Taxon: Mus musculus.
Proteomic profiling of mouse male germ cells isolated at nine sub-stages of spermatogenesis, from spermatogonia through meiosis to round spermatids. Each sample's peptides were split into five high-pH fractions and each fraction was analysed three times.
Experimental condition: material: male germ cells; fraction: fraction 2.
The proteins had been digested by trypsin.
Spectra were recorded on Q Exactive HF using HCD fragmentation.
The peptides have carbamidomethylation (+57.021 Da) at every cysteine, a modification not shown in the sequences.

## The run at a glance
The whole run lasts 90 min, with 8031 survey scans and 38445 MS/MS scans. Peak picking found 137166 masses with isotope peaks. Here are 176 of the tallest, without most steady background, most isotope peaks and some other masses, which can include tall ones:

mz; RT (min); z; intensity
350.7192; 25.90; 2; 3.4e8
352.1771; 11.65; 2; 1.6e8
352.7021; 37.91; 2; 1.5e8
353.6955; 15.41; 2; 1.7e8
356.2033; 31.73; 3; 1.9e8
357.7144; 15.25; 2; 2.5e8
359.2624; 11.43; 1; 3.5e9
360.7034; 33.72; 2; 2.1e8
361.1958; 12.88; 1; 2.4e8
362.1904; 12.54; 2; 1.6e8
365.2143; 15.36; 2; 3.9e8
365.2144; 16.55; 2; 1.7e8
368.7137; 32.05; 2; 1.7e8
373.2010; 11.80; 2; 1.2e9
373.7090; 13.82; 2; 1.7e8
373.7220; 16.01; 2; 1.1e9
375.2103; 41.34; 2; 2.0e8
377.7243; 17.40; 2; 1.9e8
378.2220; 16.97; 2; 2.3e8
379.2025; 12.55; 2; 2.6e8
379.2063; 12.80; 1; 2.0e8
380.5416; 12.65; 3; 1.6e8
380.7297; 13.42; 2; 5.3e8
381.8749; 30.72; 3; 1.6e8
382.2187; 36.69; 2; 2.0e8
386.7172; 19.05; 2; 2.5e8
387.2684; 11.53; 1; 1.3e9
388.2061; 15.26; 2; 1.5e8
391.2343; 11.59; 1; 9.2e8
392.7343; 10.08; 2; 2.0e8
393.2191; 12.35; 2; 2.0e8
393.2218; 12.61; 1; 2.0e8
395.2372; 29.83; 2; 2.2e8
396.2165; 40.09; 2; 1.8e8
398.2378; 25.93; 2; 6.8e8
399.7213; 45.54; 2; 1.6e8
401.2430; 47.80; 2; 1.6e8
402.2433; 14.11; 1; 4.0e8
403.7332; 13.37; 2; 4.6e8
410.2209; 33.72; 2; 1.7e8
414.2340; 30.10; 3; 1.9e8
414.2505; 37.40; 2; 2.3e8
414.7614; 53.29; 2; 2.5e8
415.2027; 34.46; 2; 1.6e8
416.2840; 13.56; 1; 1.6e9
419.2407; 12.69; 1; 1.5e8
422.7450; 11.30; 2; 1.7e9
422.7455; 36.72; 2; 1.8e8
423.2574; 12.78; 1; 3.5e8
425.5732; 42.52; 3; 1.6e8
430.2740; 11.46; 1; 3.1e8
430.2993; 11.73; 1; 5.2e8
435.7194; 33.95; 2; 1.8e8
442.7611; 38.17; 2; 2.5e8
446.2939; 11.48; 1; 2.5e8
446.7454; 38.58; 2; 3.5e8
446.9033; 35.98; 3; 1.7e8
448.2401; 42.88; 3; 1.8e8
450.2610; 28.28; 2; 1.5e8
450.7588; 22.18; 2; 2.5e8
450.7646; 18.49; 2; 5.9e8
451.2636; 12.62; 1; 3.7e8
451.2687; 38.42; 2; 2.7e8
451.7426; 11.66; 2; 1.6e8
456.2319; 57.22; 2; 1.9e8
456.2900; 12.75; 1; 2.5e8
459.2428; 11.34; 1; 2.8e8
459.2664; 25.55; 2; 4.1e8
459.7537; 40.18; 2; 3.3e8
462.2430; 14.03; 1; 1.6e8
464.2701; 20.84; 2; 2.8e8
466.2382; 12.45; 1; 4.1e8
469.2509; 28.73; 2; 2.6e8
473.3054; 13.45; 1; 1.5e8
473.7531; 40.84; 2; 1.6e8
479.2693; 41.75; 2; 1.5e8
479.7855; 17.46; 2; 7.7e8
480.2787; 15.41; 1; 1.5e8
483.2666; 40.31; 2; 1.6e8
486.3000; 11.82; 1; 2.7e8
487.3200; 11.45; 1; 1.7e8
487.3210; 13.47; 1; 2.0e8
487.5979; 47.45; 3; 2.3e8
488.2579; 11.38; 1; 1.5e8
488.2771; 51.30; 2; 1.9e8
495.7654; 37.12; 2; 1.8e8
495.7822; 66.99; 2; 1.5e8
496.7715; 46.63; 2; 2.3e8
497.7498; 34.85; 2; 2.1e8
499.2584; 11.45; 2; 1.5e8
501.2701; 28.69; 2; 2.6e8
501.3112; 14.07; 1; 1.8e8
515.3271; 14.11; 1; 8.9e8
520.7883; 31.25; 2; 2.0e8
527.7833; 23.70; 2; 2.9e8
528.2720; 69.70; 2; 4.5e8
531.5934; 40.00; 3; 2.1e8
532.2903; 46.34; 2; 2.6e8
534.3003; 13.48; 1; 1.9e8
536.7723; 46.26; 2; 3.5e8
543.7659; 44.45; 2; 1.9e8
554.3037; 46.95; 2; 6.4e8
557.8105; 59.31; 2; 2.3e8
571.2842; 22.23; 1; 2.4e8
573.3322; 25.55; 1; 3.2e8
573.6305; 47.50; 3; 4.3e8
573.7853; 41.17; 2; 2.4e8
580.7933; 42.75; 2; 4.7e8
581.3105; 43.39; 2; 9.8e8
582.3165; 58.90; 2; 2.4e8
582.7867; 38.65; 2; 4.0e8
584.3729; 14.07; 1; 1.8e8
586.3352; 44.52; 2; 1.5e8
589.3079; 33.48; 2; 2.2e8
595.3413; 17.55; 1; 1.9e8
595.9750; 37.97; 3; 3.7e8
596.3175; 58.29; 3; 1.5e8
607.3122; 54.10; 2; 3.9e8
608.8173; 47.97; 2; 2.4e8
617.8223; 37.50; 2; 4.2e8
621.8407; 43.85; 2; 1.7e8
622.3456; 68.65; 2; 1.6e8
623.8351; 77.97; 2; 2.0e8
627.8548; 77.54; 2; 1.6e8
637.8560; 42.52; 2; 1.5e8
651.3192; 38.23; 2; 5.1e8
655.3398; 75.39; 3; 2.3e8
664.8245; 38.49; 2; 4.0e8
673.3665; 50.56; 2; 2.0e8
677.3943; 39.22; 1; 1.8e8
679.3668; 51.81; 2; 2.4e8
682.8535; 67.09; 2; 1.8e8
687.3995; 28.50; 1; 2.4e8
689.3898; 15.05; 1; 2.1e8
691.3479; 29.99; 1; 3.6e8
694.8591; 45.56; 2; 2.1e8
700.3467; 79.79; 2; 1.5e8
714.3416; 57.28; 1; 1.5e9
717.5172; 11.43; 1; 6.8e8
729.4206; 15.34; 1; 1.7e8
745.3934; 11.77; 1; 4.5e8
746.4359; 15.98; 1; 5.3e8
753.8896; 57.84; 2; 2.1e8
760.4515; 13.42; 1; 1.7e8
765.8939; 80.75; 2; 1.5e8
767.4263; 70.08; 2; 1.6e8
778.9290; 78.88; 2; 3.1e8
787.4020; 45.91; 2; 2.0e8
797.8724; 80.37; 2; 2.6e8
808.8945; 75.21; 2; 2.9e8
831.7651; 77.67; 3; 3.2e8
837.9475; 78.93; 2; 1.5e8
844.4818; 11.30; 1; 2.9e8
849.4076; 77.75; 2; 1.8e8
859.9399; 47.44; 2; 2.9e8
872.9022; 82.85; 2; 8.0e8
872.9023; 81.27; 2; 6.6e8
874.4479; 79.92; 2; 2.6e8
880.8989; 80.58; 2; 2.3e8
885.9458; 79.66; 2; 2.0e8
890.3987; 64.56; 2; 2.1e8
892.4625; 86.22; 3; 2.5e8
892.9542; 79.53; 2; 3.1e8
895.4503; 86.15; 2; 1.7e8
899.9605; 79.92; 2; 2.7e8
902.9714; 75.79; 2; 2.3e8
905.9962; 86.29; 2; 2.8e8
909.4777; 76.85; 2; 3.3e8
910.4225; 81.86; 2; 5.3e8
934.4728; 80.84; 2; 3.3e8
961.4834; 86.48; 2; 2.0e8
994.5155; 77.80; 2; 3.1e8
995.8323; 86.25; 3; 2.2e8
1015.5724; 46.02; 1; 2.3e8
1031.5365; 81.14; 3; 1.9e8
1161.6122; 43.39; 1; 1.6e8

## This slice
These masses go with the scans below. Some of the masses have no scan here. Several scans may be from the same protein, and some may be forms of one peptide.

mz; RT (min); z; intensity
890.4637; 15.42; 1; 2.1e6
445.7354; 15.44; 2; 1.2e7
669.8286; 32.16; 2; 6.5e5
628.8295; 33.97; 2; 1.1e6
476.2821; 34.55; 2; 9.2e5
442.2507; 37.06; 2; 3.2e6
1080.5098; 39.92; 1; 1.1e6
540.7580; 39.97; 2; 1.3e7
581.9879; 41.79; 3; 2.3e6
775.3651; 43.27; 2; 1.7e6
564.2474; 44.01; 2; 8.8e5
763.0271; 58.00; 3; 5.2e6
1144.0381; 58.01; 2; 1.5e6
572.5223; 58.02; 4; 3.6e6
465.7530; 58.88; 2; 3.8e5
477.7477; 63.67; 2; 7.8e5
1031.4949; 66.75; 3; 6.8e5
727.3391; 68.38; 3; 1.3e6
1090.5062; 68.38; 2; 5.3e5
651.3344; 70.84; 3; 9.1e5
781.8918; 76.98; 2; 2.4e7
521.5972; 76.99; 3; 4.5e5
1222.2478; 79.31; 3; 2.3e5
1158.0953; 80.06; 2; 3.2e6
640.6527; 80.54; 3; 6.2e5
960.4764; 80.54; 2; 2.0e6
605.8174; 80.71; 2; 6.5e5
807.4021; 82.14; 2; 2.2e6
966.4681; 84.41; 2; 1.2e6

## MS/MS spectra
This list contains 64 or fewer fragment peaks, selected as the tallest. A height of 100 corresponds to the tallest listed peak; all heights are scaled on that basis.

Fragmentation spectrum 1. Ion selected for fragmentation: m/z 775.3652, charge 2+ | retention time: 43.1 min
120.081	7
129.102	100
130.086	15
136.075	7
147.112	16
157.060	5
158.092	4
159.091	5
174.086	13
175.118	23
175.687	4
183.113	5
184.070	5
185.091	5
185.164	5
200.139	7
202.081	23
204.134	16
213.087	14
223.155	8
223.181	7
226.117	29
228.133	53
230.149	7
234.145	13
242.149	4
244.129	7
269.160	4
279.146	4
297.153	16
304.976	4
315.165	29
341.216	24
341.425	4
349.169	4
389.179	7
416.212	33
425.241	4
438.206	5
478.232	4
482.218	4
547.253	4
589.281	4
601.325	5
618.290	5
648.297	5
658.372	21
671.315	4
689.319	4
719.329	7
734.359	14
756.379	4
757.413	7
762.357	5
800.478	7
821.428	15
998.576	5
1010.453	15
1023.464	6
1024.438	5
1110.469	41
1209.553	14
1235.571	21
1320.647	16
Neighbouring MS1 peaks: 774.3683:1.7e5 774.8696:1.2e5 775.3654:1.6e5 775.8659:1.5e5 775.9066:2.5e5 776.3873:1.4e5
Explained peaks:
  147.112 y1 +K
  204.134 y2 +G
  416.212 y4 +PD
  547.253 y5 +M
  648.297 y6 +T
  719.329 y7 +A
  1010.453 y9 +YQ
  1235.571 y11 +PQ
  618.290 y11 2+
  202.081 b2 +NS
  315.165 b3 +L
  129.102 y1-H2O
  130.086 y1-NH3
  184.070 b2-H2O
  297.153 b3-H2O
  174.086 a2
  389.179 internal-PQY
  689.319 internal-PQYQAT
  136.075 imm(Y)
Ranked matches:
- NSLPQYQATMPDGK 99%
Protein: Zinc finger MYM-type protein 2 (Zmym2, Q9CU65)

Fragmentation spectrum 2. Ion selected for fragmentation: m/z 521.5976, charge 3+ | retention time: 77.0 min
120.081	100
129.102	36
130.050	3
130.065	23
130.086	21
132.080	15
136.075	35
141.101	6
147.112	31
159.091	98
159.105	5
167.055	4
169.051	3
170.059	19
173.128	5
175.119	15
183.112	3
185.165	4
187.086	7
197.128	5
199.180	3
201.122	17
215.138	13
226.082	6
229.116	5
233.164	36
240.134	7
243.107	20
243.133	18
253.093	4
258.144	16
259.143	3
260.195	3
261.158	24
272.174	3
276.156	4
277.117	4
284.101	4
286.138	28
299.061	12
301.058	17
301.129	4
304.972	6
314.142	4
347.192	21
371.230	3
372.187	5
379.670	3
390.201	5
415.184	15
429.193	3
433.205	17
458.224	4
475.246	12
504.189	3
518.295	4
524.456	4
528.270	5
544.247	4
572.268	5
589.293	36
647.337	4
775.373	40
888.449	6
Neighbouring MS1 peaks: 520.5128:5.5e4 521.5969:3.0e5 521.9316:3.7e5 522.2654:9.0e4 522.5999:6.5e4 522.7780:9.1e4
Explained peaks:
  147.112 y1 +K
  276.156 y2 +E
  347.192 y3 +A
  475.246 y4 +Q
  589.293 y5 +N
  775.373 y6 +W
  888.449 y7 +I
  261.158 b2 +FL
  433.205 b4 +GD
  129.102 y1-H2O
  130.086 y1-NH3
  258.144 y2-H2O
  130.065 y2-NH3 2+
  458.224 y4-NH3
  572.268 y5-NH3
  286.138 y5-H2O 2+
  379.670 y6-NH3 2+
  528.270 b5-H2O
  233.164 a2
  201.122 internal-DI-CO
  215.138 internal-IE-CO
  229.116 internal-DI
  243.107 internal-NQ
  243.133 internal-IE
  301.129 internal-WN
  314.142 internal-NQA
  120.081 imm(F)
  159.091 imm(W)
Ranked matches:
- FLGDIEIWNQAEK 99%
Protein: Threonine--tRNA ligase 1, cytoplasmic (Tars1, Q9D0R2)

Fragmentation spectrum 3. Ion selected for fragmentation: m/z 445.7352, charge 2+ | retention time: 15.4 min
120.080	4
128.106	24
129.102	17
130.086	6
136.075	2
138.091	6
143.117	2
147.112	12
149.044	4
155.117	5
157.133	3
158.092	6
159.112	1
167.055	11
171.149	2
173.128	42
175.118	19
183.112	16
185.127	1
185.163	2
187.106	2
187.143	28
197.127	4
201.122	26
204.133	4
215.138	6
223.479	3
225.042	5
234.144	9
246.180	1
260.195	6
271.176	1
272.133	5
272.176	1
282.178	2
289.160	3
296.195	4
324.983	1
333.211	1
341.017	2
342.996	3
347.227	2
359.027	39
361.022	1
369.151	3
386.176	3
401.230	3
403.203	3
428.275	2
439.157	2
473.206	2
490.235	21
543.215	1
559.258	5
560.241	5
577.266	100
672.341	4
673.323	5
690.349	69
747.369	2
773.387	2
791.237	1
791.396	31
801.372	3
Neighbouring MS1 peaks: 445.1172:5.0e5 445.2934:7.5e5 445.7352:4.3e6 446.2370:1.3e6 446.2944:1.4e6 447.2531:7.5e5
Explained peaks:
  175.118 y1 +R
  289.160 y2 +N
  403.203 y3 +N
  490.235 y4 +S
  577.266 y5 +S
  690.349 y6 +I
  791.396 y7 +T
  201.122 b2 +VT
  158.092 y1-NH3
  272.133 y2-NH3
  386.176 y3-NH3
  473.206 y4-NH3
  559.258 y5-H2O
  560.241 y5-NH3
  672.341 y6-H2O
  673.323 y6-NH3
  773.387 y7-H2O
  183.112 b2-H2O
  296.195 b3-H2O
  173.128 a2
  187.143 internal-TI-CO
  197.127 internal-TI-H2O
  215.138 internal-TI
Ranked matches:
- VTISSNNR 99%
Protein: Cytokine receptor-like factor 3 (Crlf3, Q9Z2L7)

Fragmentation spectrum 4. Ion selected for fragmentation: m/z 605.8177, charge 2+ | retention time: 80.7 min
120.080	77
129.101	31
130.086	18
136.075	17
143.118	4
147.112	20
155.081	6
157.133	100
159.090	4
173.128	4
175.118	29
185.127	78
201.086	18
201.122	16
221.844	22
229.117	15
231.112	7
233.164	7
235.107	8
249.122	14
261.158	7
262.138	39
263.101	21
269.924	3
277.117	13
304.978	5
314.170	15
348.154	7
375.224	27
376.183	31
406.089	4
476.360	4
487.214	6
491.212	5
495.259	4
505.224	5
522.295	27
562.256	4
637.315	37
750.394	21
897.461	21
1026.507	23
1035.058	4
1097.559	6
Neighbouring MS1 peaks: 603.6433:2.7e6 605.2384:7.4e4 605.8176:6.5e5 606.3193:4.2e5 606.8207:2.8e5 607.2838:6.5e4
Explained peaks:
  147.112 y1 +K
  262.138 y2 +D
  375.224 y3 +L
  637.315 y5 +DF
  750.394 y6 +I
  897.461 y7 +F
  1026.507 y8 +E
  185.127 b2 +LA
  314.170 b3 +E
  129.101 y1-H2O
  130.086 y1-NH3
  157.133 a2
  201.086 internal-AE
  201.122 internal-ID-CO
  229.117 internal-ID
  233.164 internal-FI-CO
  235.107 internal-DF-CO
  249.122 internal-EF-CO
  261.158 internal-FI
  263.101 internal-DF
  277.117 internal-EF
  348.154 internal-AEF
  376.183 internal-FID
  491.212 internal-DFLD
  505.224 internal-EFID
  120.080 imm(F)
Ranked matches:
- LAEFIDFLDK 99%
Protein: GDP-fucose protein O-fucosyltransferase 4 (Fut11, Q8BHC9)

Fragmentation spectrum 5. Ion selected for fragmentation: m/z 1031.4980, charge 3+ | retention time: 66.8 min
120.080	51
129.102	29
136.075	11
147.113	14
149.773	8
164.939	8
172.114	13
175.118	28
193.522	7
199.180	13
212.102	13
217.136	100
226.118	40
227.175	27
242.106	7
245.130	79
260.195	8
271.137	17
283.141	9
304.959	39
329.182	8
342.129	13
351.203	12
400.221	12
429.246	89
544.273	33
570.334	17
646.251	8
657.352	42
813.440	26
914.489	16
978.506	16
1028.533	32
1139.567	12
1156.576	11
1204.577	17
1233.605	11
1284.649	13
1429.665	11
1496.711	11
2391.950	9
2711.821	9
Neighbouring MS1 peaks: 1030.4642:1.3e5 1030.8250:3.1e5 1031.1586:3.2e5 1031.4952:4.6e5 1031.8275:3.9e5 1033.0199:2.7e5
Explained peaks:
  147.113 y1 +K
  429.246 y4 +GPQ
  544.273 y5 +D
  657.352 y6 +L
  329.182 y6 2+
  813.440 y8 +GV
  914.489 y9 +T
  1028.533 y10 +N
  1156.576 y11 +Q
  1284.649 y12 +Q
  245.130 b2 +ML
  129.102 y1-H2O
  1139.567 y11-NH3
  217.136 a2
  212.102 internal-GGP
  226.118 internal-PQ
  283.141 internal-GPQ
  342.129 internal-PDE
  120.080 imm(F)
Ranked matches:
- MLFPDEKEFTAGQTGGPQQNTGVLDGPQK isolated at M+2 90%
Protein: B-cell CLL/lymphoma 9 protein (Bcl9, Q9D219)

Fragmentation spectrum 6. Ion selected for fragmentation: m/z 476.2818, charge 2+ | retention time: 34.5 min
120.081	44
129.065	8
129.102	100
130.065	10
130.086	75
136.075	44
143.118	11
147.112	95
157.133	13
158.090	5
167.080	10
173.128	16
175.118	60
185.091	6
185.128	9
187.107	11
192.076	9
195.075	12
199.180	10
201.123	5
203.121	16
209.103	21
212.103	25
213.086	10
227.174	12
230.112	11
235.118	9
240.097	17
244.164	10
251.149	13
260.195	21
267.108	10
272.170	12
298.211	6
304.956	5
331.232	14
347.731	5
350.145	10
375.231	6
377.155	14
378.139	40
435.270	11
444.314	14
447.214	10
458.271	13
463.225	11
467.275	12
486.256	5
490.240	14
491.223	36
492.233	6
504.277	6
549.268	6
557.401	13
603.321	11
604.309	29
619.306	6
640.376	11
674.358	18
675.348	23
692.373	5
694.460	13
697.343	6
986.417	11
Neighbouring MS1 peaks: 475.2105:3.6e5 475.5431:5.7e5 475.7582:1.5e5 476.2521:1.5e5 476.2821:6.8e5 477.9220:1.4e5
Explained peaks:
  147.112 y1 +K
  260.195 y2 +L
  331.232 y3 +A
  444.314 y4 +L
  557.401 y5 +L
  694.460 y6 +H
  347.731 y6 2+
  692.373 b6
  129.102 y1-H2O
  130.086 y1-NH3
  240.097 b2-H2O
  377.155 b3-H2O
  378.139 b3-NH3
  490.240 b4-H2O
  491.223 b4-NH3
  603.321 b5-H2O
  604.309 b5-NH3
  674.358 b6-H2O
  675.348 b6-NH3
  230.112 a2
  467.275 precursor-H2O 2+
  157.133 internal-LA-CO
  185.128 internal-LA
  199.180 internal-LL-CO
  227.174 internal-LL
  251.149 internal-HL
  267.108 internal-EH
  298.211 internal-LLA
  435.270 internal-HLLA
Ranked matches:
- QEHLLALK 99%
Protein: Trafficking protein particle complex subunit 13 (Trappc13, Q3TIR1)

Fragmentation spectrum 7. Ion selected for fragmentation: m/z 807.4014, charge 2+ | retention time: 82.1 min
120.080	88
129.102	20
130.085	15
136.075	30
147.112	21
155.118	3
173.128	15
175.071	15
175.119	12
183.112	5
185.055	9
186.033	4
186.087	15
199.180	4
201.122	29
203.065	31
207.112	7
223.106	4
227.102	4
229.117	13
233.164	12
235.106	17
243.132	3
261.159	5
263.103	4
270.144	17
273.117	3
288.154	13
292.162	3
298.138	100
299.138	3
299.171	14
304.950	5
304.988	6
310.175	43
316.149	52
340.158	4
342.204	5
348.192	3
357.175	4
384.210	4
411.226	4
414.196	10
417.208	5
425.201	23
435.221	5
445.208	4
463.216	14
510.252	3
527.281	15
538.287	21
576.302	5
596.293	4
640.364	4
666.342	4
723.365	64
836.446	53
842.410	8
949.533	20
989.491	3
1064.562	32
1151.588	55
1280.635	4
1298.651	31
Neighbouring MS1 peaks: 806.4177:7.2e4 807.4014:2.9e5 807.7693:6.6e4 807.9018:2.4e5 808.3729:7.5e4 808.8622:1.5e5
Explained peaks:
  147.112 y1 +K
  310.175 y2 +Y
  425.201 y3 +D
  538.287 y4 +L
  666.342 y5 +Q
  723.365 y6 +G
  836.446 y7 +I
  949.533 y8 +L
  1064.562 y9 +N(deam)
  1151.588 y10 +S
  576.302 y10 2+
  1298.651 y11 +F
  203.065 b2 +DS
  316.149 b3 +I
  463.216 b4 +F
  129.102 y1-H2O
  130.085 y1-NH3
  292.162 y2-H2O
  1280.635 y11-H2O
  185.055 b2-H2O
  298.138 b3-H2O
  445.208 b4-H2O
  175.071 a2
  288.154 a3
  435.221 a4
  173.128 internal-SI-CO
  183.112 internal-SI-H2O
  186.087 internal-GQ
  201.122 internal-SI
  207.112 internal-FS-CO
  229.117 internal-N(deam)L
  233.164 internal-IF-CO
  235.106 internal-FS
  261.159 internal-IF
  299.171 internal-IGQ
  342.204 internal-N(deam)LI
  348.192 internal-SIF
  357.175 internal-QLD
  414.196 internal-GQLD
  120.080 imm(F)
  136.075 imm(Y)
Ranked matches:
- DSIFSN(deam)LIGQLDYK 99%
Protein: Trifunctional enzyme subunit alpha, mitochondrial (Hadha, Q8BMS1)

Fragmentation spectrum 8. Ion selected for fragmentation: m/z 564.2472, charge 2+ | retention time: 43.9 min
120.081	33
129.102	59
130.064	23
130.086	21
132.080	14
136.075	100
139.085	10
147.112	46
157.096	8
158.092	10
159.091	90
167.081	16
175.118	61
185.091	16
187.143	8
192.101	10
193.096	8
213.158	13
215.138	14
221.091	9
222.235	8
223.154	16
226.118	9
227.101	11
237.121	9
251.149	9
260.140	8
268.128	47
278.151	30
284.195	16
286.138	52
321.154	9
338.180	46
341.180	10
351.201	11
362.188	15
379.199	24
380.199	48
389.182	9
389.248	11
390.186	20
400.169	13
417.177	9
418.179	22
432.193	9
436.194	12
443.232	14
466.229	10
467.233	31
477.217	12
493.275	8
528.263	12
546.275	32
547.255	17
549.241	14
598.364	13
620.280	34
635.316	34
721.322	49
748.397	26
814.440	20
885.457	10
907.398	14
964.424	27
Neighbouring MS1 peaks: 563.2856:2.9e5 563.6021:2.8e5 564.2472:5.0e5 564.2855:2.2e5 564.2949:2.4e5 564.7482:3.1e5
Explained peaks: -
Ranked matches: not identified
Seems to contain ions of: LEHIMDLTR/2 at m/z 564.29, with y1 175.118, y3 389.248, b4 493.275, y5 635.316, y6 748.397, y7 885.457

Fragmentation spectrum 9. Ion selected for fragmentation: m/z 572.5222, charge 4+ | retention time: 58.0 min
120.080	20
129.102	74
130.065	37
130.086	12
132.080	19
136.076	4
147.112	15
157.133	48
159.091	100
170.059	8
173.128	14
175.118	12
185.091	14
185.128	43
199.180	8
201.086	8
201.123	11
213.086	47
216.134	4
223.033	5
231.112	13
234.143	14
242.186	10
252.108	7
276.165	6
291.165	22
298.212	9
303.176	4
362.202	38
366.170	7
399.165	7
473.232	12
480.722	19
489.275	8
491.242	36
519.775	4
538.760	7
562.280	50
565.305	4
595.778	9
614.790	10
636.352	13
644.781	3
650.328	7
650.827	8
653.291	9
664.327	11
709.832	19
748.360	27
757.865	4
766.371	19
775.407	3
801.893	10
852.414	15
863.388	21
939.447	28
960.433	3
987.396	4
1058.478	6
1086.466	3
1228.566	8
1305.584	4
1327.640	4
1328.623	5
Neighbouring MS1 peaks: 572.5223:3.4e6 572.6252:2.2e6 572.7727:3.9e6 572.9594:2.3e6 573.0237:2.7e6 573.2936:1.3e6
Explained peaks:
  147.112 y1 +K
  234.143 y2 +S
  291.165 y3 +G
  362.202 y4 +A
  491.242 y5 +E
  562.280 y6 +A
  748.360 y7 +W
  863.388 y8 +D
  960.433 y9 +P
  480.722 y9 2+
  242.186 b2 +LK
  1228.566 b11
  614.790 b11 2+
  1327.640 b12 +V
  664.327 b12 2+
  129.102 y1-H2O
  130.086 y1-NH3
  216.134 y2-H2O
  473.232 y5-H2O
  366.170 y7-NH3 2+
  185.091 internal-PD-CO
  201.086 internal-AE
  213.086 internal-PD
  399.165 internal-PDW
  120.080 imm(F)
  159.091 imm(W)
Ranked matches:
- LKEEFQHAMGGVPDWAEAGSK 99%
Protein: U3 small nucleolar RNA-associated protein 18 homolog (Utp18, Q5SSI6)
Probably mixed in: LALLDNHSSEFNVTR/3 at m/z 572.63, with y1 175.118, b2 185.128, y2 276.165, b3 298.212, y4 489.275, y7 852.414, y8 939.447, y11 1305.584

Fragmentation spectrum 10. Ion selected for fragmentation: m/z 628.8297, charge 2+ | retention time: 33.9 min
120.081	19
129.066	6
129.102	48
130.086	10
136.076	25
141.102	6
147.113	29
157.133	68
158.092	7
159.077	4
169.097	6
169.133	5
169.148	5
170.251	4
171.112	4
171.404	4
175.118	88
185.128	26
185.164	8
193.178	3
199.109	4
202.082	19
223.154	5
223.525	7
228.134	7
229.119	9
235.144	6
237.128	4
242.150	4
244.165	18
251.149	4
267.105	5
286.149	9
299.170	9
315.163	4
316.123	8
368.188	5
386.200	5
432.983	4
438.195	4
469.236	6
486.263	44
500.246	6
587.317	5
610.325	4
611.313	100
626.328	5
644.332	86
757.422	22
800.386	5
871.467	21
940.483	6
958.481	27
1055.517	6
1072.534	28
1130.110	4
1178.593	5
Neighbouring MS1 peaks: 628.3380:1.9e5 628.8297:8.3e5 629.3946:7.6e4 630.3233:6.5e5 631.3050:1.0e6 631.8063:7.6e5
Explained peaks:
  175.118 y1 +R
  486.263 y4 +PVD
  587.317 y5 +T
  644.332 y6 +G
  757.422 y7 +L
  871.467 y8 +N
  958.481 y9 +S
  1072.534 y10 +N
  185.128 b2 +AI
  299.170 b3 +N
  386.200 b4 +S
  500.246 b5 +N
  158.092 y1-NH3
  469.236 y4-NH3
  626.328 y6-H2O
  940.483 y9-H2O
  1055.517 y10-NH3
  368.188 b4-H2O
  157.133 a2
  159.077 internal-GT
  171.112 internal-LG
  199.109 internal-TP
  202.082 internal-NS
  228.134 internal-IN
  315.163 internal-INS
  316.123 internal-NSN
Ranked matches:
- AINSNLGTPVDR 99%
Protein: Uncharacterized aarF domain-containing protein kinase 5 (Adck5, Q80V03)

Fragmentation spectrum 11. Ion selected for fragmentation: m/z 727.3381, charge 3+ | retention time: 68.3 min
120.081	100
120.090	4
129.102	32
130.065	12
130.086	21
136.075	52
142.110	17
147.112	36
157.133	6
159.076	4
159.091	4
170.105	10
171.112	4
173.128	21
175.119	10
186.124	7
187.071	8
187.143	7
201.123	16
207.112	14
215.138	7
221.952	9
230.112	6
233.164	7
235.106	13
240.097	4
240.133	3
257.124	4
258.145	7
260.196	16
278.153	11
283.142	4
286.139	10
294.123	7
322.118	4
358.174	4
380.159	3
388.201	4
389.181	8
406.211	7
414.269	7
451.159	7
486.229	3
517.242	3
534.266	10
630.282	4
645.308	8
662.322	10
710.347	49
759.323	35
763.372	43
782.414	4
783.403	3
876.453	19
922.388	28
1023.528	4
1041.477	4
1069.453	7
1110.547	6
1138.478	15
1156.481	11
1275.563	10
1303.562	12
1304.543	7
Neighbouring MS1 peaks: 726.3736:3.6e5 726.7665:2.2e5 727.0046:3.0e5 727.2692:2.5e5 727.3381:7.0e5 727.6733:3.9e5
Explained peaks:
  147.112 y1 +K
  278.153 y2 +M
  406.211 y3 +Q
  534.266 y4 +Q
  662.322 y5 +Q
  763.372 y6 +T
  876.453 y7 +I
  1023.528 y8 +F
  1110.547 y9 +S
  630.282 b5
  759.323 b6 +E
  380.159 b6 2+
  922.388 b7 +Y
  1069.453 b8 +F
  1156.481 b9 +S
  1303.562 b10 +F
  129.102 y1-H2O
  130.086 y1-NH3
  388.201 y3-H2O
  389.181 y3-NH3
  517.242 y4-NH3
  645.308 y5-NH3
  1138.478 b9-H2O
  1275.563 a10
  187.143 internal-IT-CO
  207.112 internal-FS-CO
  215.138 internal-IT
  230.112 internal-TQ
  235.106 internal-FS
  257.124 internal-QQ
  486.229 internal-TQQQ
  120.081 imm(F)
  136.075 imm(Y)
Ranked matches:
- TRDQEEYFSFITQQQMK isolated at M+1 99%
Protein: X-linked lymphocyte-regulated protein 5C (Xlr5c, Q9JJR2)

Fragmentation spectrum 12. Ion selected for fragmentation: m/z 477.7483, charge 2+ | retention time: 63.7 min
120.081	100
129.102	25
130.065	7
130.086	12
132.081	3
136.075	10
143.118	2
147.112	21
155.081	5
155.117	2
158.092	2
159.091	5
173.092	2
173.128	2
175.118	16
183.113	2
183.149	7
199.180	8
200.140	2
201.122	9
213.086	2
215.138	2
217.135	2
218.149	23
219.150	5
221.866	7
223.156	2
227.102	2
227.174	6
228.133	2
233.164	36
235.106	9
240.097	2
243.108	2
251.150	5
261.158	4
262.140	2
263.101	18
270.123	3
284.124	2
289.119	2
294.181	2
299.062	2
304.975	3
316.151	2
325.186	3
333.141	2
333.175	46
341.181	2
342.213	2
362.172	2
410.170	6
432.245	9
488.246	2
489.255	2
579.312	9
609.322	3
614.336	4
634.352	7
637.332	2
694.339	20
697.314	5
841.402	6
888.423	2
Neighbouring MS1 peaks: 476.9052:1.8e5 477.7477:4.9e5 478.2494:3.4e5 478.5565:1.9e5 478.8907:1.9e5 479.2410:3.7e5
Explained peaks: -
Ranked matches: not identified

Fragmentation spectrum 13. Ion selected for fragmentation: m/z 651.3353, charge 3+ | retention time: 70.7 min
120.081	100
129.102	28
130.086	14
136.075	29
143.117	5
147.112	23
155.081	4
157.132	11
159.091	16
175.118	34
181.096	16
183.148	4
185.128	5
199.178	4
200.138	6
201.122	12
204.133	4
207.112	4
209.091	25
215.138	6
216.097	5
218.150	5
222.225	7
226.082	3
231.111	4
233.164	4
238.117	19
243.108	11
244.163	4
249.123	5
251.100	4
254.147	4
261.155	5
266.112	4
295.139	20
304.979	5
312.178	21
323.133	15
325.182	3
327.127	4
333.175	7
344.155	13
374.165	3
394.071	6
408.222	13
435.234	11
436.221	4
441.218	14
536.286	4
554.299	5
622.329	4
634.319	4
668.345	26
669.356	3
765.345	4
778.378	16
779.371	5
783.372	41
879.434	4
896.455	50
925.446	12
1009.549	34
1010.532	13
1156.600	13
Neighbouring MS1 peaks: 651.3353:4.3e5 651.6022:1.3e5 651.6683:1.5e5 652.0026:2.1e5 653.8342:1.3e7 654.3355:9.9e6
Explained peaks:
  175.118 y1 +R
  312.178 y2 +H
  441.218 y3 +E
  783.372 y6 +DNL
  896.455 y7 +L
  1009.549 y8 +L
  1156.600 y9 +F
  554.299 b6
  668.345 b7 +N
  879.434 y7-NH3
  634.319 y10-NH3 2+
  209.091 b2-NH3
  266.112 b3-NH3
  323.133 b4-NH3
  435.234 b5-H2O
  436.221 b5-NH3
  536.286 b6-H2O
  778.378 b8-H2O
  779.371 b8-NH3
  925.446 b9-H2O
  155.081 internal-PG
  215.138 internal-IT
  216.097 internal-TN
  243.108 internal-NQ
  344.155 internal-TNQ
  120.081 imm(F)
Ranked matches:
- QPGGITNQFLLDNLEHR 99%
Protein: GDP-fucose protein O-fucosyltransferase 4 (Fut11, Q8BHC9)

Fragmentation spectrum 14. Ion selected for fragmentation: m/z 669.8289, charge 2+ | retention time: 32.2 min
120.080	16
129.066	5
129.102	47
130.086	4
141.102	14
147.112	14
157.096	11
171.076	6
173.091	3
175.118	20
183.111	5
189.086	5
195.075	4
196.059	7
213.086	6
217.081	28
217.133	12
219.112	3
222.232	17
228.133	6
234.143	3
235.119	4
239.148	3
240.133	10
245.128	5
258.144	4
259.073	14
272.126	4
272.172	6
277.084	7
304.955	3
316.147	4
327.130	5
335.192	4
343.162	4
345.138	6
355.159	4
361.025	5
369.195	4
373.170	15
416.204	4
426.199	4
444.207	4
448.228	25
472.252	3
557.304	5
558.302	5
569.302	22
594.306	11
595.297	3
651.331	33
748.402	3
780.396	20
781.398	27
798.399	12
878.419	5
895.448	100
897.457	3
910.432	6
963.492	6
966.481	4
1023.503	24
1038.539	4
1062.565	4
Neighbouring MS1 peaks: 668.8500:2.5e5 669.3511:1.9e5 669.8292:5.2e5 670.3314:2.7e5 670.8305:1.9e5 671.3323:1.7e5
Explained peaks:
  175.118 y1 +R
  369.195 y3 +GH
  594.306 y5 +PQ
  651.331 y6 +G
  798.399 y7 +F
  895.448 y8 +P
  448.228 y8 2+
  966.481 y9 +A
  1023.503 y10 +G
  217.081 b2 +TD
  316.147 b3 +V
  373.170 b4 +G
  444.207 b5 +A
  878.419 y8-NH3
  355.159 b4-H2O
  426.199 b5-H2O
  189.086 a2
  129.066 internal-GA
  129.102 internal-VG-CO
  157.096 internal-VG
  217.133 internal-PF-CO
  228.133 internal-VGA
  245.128 internal-PF
  343.162 internal-DVGA
  120.080 imm(F)
Ranked matches:
- TDVGAPFGPQGHR 99%
Protein: B-cell CLL/lymphoma 9 protein (Bcl9, Q9D219)

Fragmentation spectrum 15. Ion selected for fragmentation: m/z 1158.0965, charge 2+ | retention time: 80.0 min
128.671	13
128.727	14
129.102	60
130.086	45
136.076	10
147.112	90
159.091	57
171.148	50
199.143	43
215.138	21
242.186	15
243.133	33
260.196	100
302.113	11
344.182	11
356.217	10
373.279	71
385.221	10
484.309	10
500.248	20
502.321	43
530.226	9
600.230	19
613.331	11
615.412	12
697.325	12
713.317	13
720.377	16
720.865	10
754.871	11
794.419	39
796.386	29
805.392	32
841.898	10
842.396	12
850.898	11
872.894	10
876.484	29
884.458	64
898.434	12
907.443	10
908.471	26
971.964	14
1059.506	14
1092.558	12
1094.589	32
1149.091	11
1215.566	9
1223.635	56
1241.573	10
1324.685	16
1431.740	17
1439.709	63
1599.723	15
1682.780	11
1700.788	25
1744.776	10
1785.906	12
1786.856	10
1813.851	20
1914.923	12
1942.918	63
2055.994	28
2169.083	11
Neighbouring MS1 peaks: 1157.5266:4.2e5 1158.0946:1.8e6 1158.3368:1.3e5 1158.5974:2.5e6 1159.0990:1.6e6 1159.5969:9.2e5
Explained peaks:
  147.112 y1 +K
  260.196 y2 +L
  373.279 y3 +L
  502.321 y4 +E
  876.484 y7 +CTL
  1092.558 y9 +TD
  1431.740 y12 +PLE
  794.419 y13 2+ +R
  908.471 y15 2+ +LD
  199.143 b2 +VV
  385.221 b3 +W
  500.248 b4 +D
  613.331 b5 +L
  884.458 b7 +DR
  1094.589 b9 +PL
  1223.635 b10 +E
  1324.685 b11 +T
  1439.709 b12 +D
  1700.788 b14 +CT
  850.898 b14 2+
  907.443 b15 2+ +L
  1942.918 b16 +E
  971.964 b16 2+
  2055.994 b17 +L
  2169.083 b18 +L
  129.102 y1-H2O
  130.086 y1-NH3
  242.186 y2-H2O
  484.309 y4-H2O
  1682.780 b14-H2O
  841.898 b14-H2O 2+
  898.434 b15-H2O 2+
  171.148 a2
  1914.923 a16
  1149.091 precursor-H2O 2+
  215.138 internal-TL
  243.133 internal-LE
  302.113 internal-WD
  344.182 internal-LET
  356.217 internal-LEL
  159.091 imm(W)
  842.396 b14-H2O 2+ isotope
Ranked matches:
- VVWDLDRPLETDCTLELLK 99%
Protein: Threonine--tRNA ligase 1, cytoplasmic (Tars1, Q9D0R2)

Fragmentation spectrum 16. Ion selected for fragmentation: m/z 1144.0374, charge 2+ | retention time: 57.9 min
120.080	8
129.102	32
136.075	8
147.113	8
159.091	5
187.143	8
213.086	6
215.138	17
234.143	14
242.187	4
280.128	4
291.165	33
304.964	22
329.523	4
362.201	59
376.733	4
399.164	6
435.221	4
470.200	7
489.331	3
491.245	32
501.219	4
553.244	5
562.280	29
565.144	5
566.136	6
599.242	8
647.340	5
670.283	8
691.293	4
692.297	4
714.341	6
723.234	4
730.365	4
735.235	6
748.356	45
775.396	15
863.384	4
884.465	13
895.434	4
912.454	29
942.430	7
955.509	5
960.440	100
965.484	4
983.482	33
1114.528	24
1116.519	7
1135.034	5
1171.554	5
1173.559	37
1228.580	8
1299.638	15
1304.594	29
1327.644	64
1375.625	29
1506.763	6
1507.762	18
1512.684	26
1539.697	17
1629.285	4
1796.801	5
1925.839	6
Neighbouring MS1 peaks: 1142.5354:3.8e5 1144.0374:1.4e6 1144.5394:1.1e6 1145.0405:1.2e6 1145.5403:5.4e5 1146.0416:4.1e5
Same neutral mass as scan 9, in a different charge state and at about the same time. The peaks in common include that scan's y2, y3, y4, y5, y6, y7, y8 and y9.
Explained peaks:
  147.113 y1 +K
  234.143 y2 +S
  291.165 y3 +G
  362.201 y4 +A
  491.245 y5 +E
  562.280 y6 +A
  748.356 y7 +W
  863.384 y8 +D
  960.440 y9 +P
  1116.519 y11 +GV
  1173.559 y12 +G
  1304.594 y13 +M
  1375.625 y14 +A
  1512.684 y15 +H
  242.187 b2 +LK
  647.340 b5 +EEF
  775.396 b6 +Q
  912.454 b7 +H
  983.482 b8 +A
  1114.528 b9 +M
  1171.554 b10 +G
  1228.580 b11 +G
  1327.644 b12 +V
  129.102 y1-H2O
  942.430 y9-H2O
  895.434 b7-NH3
  965.484 b8-H2O
  884.465 a7
  1299.638 a12
  1135.034 precursor-H2O 2+
  213.086 internal-PD
  399.164 internal-PDW
  470.200 internal-PDWA
  599.242 internal-PDWAE
  670.283 internal-PDWAEA
  120.080 imm(F)
  159.091 imm(W)
Ranked matches:
- LKEEFQHAMGGVPDWAEAGSK 99%
Protein: U3 small nucleolar RNA-associated protein 18 homolog (Utp18, Q5SSI6)

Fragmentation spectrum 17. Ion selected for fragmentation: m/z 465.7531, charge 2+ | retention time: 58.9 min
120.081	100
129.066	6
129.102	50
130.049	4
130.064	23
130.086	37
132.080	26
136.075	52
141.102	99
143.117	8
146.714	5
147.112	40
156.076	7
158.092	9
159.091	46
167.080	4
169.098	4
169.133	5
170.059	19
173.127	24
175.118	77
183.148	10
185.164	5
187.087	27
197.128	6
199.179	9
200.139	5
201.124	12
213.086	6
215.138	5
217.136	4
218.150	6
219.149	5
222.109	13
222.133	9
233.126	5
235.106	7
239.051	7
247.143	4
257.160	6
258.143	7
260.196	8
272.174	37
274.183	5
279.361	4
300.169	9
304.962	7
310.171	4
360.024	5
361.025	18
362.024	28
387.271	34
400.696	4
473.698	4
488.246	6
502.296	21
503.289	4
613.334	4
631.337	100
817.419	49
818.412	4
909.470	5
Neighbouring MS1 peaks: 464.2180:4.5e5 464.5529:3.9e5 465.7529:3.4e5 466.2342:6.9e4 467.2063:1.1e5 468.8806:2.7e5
Explained peaks:
  175.118 y1 +R
  274.183 y2 +V
  387.271 y3 +I
  502.296 y4 +D
  631.337 y5 +E
  817.419 y6 +W
  300.169 b2 +LW
  158.092 y1-NH3
  257.160 y2-NH3
  613.334 y5-H2O
  400.696 y6-NH3 2+
  272.174 a2
  159.091 imm(W)
Ranked matches:
- LWEDIVR 99%
Protein: E3 ubiquitin-protein ligase RNF26 (Rnf26, Q8BUH7)

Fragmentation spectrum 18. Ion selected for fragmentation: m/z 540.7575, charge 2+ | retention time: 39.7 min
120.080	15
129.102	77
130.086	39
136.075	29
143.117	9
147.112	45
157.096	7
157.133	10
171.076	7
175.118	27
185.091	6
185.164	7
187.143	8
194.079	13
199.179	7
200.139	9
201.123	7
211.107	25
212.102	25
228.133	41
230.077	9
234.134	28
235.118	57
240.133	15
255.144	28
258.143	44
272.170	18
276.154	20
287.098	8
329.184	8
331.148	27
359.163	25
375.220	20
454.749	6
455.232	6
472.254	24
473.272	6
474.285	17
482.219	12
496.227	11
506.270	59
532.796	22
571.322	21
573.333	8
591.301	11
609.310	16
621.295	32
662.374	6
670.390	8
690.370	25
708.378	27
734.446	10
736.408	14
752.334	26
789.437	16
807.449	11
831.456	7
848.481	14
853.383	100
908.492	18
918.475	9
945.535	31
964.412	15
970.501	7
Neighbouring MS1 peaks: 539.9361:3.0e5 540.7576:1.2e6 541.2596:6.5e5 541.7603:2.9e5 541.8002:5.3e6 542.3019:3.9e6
Explained peaks:
  175.118 y1 +R
  272.170 y2 +P
  506.270 y4 +FS
  621.295 y5 +D
  752.334 y6 +M
  853.383 y7 +T
  228.133 b2 +VQ
  329.184 b3 +T
  255.144 y2-NH3
  964.412 y8-NH3
  482.219 y8-H2O 2+
  211.107 b2-NH3
  200.139 a2
  120.080 imm(F)
Ranked matches:
- VQTMDFSPR 99%
Protein: U3 small nucleolar RNA-associated protein 18 homolog (Utp18, Q5SSI6)

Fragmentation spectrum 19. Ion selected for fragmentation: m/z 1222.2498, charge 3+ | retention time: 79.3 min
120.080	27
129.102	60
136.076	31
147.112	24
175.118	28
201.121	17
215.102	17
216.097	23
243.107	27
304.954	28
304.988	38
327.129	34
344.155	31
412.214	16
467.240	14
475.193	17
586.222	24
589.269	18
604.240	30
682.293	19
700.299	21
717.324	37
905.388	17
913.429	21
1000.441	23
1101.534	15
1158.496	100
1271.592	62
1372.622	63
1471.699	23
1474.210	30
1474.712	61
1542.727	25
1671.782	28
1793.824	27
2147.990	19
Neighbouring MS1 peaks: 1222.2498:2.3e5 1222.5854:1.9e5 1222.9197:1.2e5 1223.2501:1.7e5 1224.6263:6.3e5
Explained peaks:
  147.112 y1 +K
  913.429 y9
  1000.441 y10 +S
  1158.496 y12 +GT
  1271.592 y13 +L
  1372.622 y14 +T
  1471.699 y15 +V
  1542.727 y16 +A
  1671.782 y17 +E
  2147.990 y21
  1474.210 y30 2+
  1101.534 y33 3+ +NQL
  604.240 b5
  717.324 b6 +L
  129.102 y1-H2O
  201.121 y2-NH3
  586.222 b5-H2O
  700.299 b6-NH3
  216.097 internal-TN
  243.107 internal-NQ
  344.155 internal-TNQ
  475.193 internal-MTNQ
  120.080 imm(F)
  1474.712 y30 2+ isotope
Ranked matches:
- EMTNQLPAVTSGSTVTFDIEAVTLGTSNSHEGGNAK isolated at M+1 90%
Protein: Cytokine receptor-like factor 3 (Crlf3, Q9Z2L7)

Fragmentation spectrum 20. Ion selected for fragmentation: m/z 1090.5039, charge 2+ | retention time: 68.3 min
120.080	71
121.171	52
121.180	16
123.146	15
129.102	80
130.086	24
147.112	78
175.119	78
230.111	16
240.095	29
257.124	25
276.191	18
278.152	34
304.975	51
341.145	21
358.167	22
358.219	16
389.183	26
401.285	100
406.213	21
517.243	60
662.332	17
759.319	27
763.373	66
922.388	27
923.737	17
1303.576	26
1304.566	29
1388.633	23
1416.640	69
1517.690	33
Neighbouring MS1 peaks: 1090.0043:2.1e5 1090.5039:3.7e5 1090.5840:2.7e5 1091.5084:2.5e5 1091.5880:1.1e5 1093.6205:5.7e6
Explained peaks:
  147.112 y1 +K
  278.152 y2 +M
  406.213 y3 +Q
  662.332 y5 +QQ
  763.373 y6 +T
  759.319 b6
  922.388 b7 +Y
  1303.576 b10 +FSF
  1416.640 b11 +I
  1517.690 b12 +T
  129.102 y1-H2O
  130.086 y1-NH3
  389.183 y3-NH3
  517.243 y4-NH3
  230.111 internal-TQ
  257.124 internal-QQ
  120.080 imm(F)
Ranked matches:
- TRDQEEYFSFITQQQMK isolated at M+1 99%
Protein: X-linked lymphocyte-regulated protein 5C (Xlr5c, Q9JJR2)

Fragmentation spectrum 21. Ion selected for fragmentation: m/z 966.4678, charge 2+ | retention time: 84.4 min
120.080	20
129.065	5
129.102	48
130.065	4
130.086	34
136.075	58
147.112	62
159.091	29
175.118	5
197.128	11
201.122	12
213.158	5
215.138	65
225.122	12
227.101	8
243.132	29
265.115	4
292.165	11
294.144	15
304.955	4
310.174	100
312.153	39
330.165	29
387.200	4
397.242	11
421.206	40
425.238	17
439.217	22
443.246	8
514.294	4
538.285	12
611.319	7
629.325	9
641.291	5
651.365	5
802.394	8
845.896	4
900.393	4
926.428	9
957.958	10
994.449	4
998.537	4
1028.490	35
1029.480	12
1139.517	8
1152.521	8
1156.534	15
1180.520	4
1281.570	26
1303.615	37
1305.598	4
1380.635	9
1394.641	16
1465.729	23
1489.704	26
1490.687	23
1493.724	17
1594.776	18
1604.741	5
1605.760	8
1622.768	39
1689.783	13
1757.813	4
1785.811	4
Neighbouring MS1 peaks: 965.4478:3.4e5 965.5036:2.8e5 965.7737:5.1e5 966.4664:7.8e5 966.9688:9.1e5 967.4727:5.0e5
Explained peaks:
  147.112 y1 +K
  310.174 y2 +Y
  439.217 y3 +E
  538.285 y4 +V
  651.365 y5 +L
  802.394 y6 +E(na)
  1028.490 y8 +PE
  1156.534 y9 +Q
  1303.615 y10 +F
  1489.704 y11 +W
  1689.783 y13 +SL
  243.132 b2 +EI
  330.165 b3 +S
  443.246 b4 +L
  629.325 b5 +W
  1281.570 b10
  1394.641 b11 +L
  1493.724 b12 +V
  1622.768 b13 +E
  1785.811 b14 +Y
  129.102 y1-H2O
  130.086 y1-NH3
  292.165 y2-H2O
  421.206 y3-H2O
  1139.517 y9-NH3
  225.122 b2-H2O
  312.153 b3-H2O
  425.238 b4-H2O
  611.319 b5-H2O
  1604.741 b13-H2O
  1605.760 b13-NH3
  215.138 a2
  1465.729 a12
  1594.776 a13
  957.958 precursor-NH3 2+
  201.122 internal-IS
  213.158 internal-LV
  227.101 internal-PE
  265.115 internal-E(na)L
  387.200 internal-SLW
  120.080 imm(F)
  136.075 imm(Y)
  159.091 imm(W)
Ranked matches:
- EISLWFQPEELVEYK with a sodium ion in place of a proton (+21.982 Da); the site is not settled 90%
Protein: Nucleoside diphosphate kinase A (Nme1, P15532)

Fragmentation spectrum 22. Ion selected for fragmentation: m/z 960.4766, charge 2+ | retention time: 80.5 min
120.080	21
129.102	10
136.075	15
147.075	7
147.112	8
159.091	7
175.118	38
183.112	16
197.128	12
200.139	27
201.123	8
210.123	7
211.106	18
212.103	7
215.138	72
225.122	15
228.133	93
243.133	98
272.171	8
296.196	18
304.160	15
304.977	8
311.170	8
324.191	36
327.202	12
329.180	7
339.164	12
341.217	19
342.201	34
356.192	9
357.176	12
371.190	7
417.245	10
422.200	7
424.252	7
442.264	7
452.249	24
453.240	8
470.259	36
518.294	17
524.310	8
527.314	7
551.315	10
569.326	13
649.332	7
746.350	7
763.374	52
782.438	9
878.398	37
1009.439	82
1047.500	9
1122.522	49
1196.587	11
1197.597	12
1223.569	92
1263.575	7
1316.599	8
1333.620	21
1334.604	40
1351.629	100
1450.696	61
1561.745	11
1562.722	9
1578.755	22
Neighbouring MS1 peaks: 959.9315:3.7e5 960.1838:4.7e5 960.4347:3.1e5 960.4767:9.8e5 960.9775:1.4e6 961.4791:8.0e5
Explained peaks:
  175.118 y1 +R
  304.160 y2 +E
  417.245 y3 +L
  518.294 y4 +T
  649.332 y5 +M
  763.374 y6 +N
  878.398 y7 +D
  1009.439 y8 +M
  1122.522 y9 +L
  1223.569 y10 +T
  1351.629 y11 +Q
  1450.696 y12 +V
  1578.755 y13 +Q
  243.133 b2 +EL
  342.201 b3 +V
  470.259 b4 +Q
  569.326 b5 +V
  746.350 y6-NH3
  1333.620 y11-H2O
  1334.604 y11-NH3
  225.122 b2-H2O
  324.191 b3-H2O
  452.249 b4-H2O
  551.315 b5-H2O
  215.138 a2
  442.264 a4
  200.139 internal-VQ-CO
  228.133 internal-VQ
  311.170 internal-VQT-H2O
  327.202 internal-VQV
  329.180 internal-VQT
  341.217 internal-LVQ
  356.192 internal-QVQ
Ranked matches:
- ELVQVQTLMDNMTLER 99%
Protein: Early endosome antigen 1 (Eea1, Q8BL66)

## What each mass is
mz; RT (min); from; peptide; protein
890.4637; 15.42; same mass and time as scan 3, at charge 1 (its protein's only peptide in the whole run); VTISSNNR; Crlf3 (rests on one peptide)
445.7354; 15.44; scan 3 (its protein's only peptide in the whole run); VTISSNNR; Crlf3 (rests on one peptide)
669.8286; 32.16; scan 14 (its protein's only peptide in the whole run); TDVGAPFGPQGHR; Bcl9 (rests on one peptide)
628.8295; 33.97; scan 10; AINSNLGTPVDR; Adck5
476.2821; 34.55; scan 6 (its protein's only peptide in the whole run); QEHLLALK; Trappc13 (rests on one peptide)
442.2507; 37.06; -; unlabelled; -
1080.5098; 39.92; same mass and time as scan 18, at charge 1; VQTMDFSPR; Utp18
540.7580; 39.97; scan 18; VQTMDFSPR; Utp18
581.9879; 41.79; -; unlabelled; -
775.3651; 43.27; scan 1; NSLPQYQATMPDGK; Zmym2
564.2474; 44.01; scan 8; unlabelled; -
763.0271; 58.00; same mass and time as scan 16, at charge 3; LKEEFQHAMGGVPDWAEAGSK; Utp18
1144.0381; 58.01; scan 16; LKEEFQHAMGGVPDWAEAGSK; Utp18
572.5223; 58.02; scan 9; LKEEFQHAMGGVPDWAEAGSK; Utp18
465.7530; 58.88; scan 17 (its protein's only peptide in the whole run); LWEDIVR; Rnf26 (rests on one peptide)
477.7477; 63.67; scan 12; unlabelled; -
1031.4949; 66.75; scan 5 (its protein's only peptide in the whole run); MLFPDEKEFTAGQTGGPQQNTGVLDGPQK isolated at M+2; Bcl9 (rests on one peptide)
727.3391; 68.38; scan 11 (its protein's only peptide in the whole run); TRDQEEYFSFITQQQMK isolated at M+1; Xlr5c (rests on one peptide)
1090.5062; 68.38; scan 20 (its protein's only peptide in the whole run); TRDQEEYFSFITQQQMK isolated at M+1; Xlr5c (rests on one peptide)
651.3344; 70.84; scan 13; QPGGITNQFLLDNLEHR; Fut11
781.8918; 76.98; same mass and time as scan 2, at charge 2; FLGDIEIWNQAEK; Tars1
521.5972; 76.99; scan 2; FLGDIEIWNQAEK; Tars1
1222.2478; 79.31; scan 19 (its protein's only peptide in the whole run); EMTNQLPAVTSGSTVTFDIEAVTLGTSNSHEGGNAK isolated at M+1; Crlf3 (rests on one peptide)
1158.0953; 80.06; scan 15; VVWDLDRPLETDCTLELLK; Tars1
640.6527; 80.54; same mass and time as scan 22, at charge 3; ELVQVQTLMDNMTLER; Eea1
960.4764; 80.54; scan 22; ELVQVQTLMDNMTLER; Eea1
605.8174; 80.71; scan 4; LAEFIDFLDK; Fut11
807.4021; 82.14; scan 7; DSIFSN(deam)LIGQLDYK; Hadha
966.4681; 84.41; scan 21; EISLWFQPEELVEYK with a sodium ion in place of a proton (+21.982 Da); the site is not settled; Nme1

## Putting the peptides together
- Scans 2 and 15: 2 peptides of Threonine--tRNA ligase 1, cytoplasmic (Tars1, Q9D0R2). These scans cover residues 124-142 and 504-516 of its 722 residues.
- Scans 3 and 19: 2 peptides of Cytokine receptor-like factor 3 (Crlf3, Q9Z2L7). These scans cover residues 366-401 and 404-411 of its 442 residues.
- Scans 4 and 13: 2 peptides of GDP-fucose protein O-fucosyltransferase 4 (Fut11, Q8BHC9). These scans cover residues 329-338 and 351-367 of its 489 residues.
- Scans 5 and 14: 2 peptides of B-cell CLL/lymphoma 9 protein (Bcl9, Q9D219). These scans cover residues 372-400 and 424-436 of its 1425 residues.
- Scans 9, 16 and 18: 2 peptides of U3 small nucleolar RNA-associated protein 18 homolog (Utp18, Q5SSI6). These scans cover residues 177-197 and 520-528 of its 552 residues.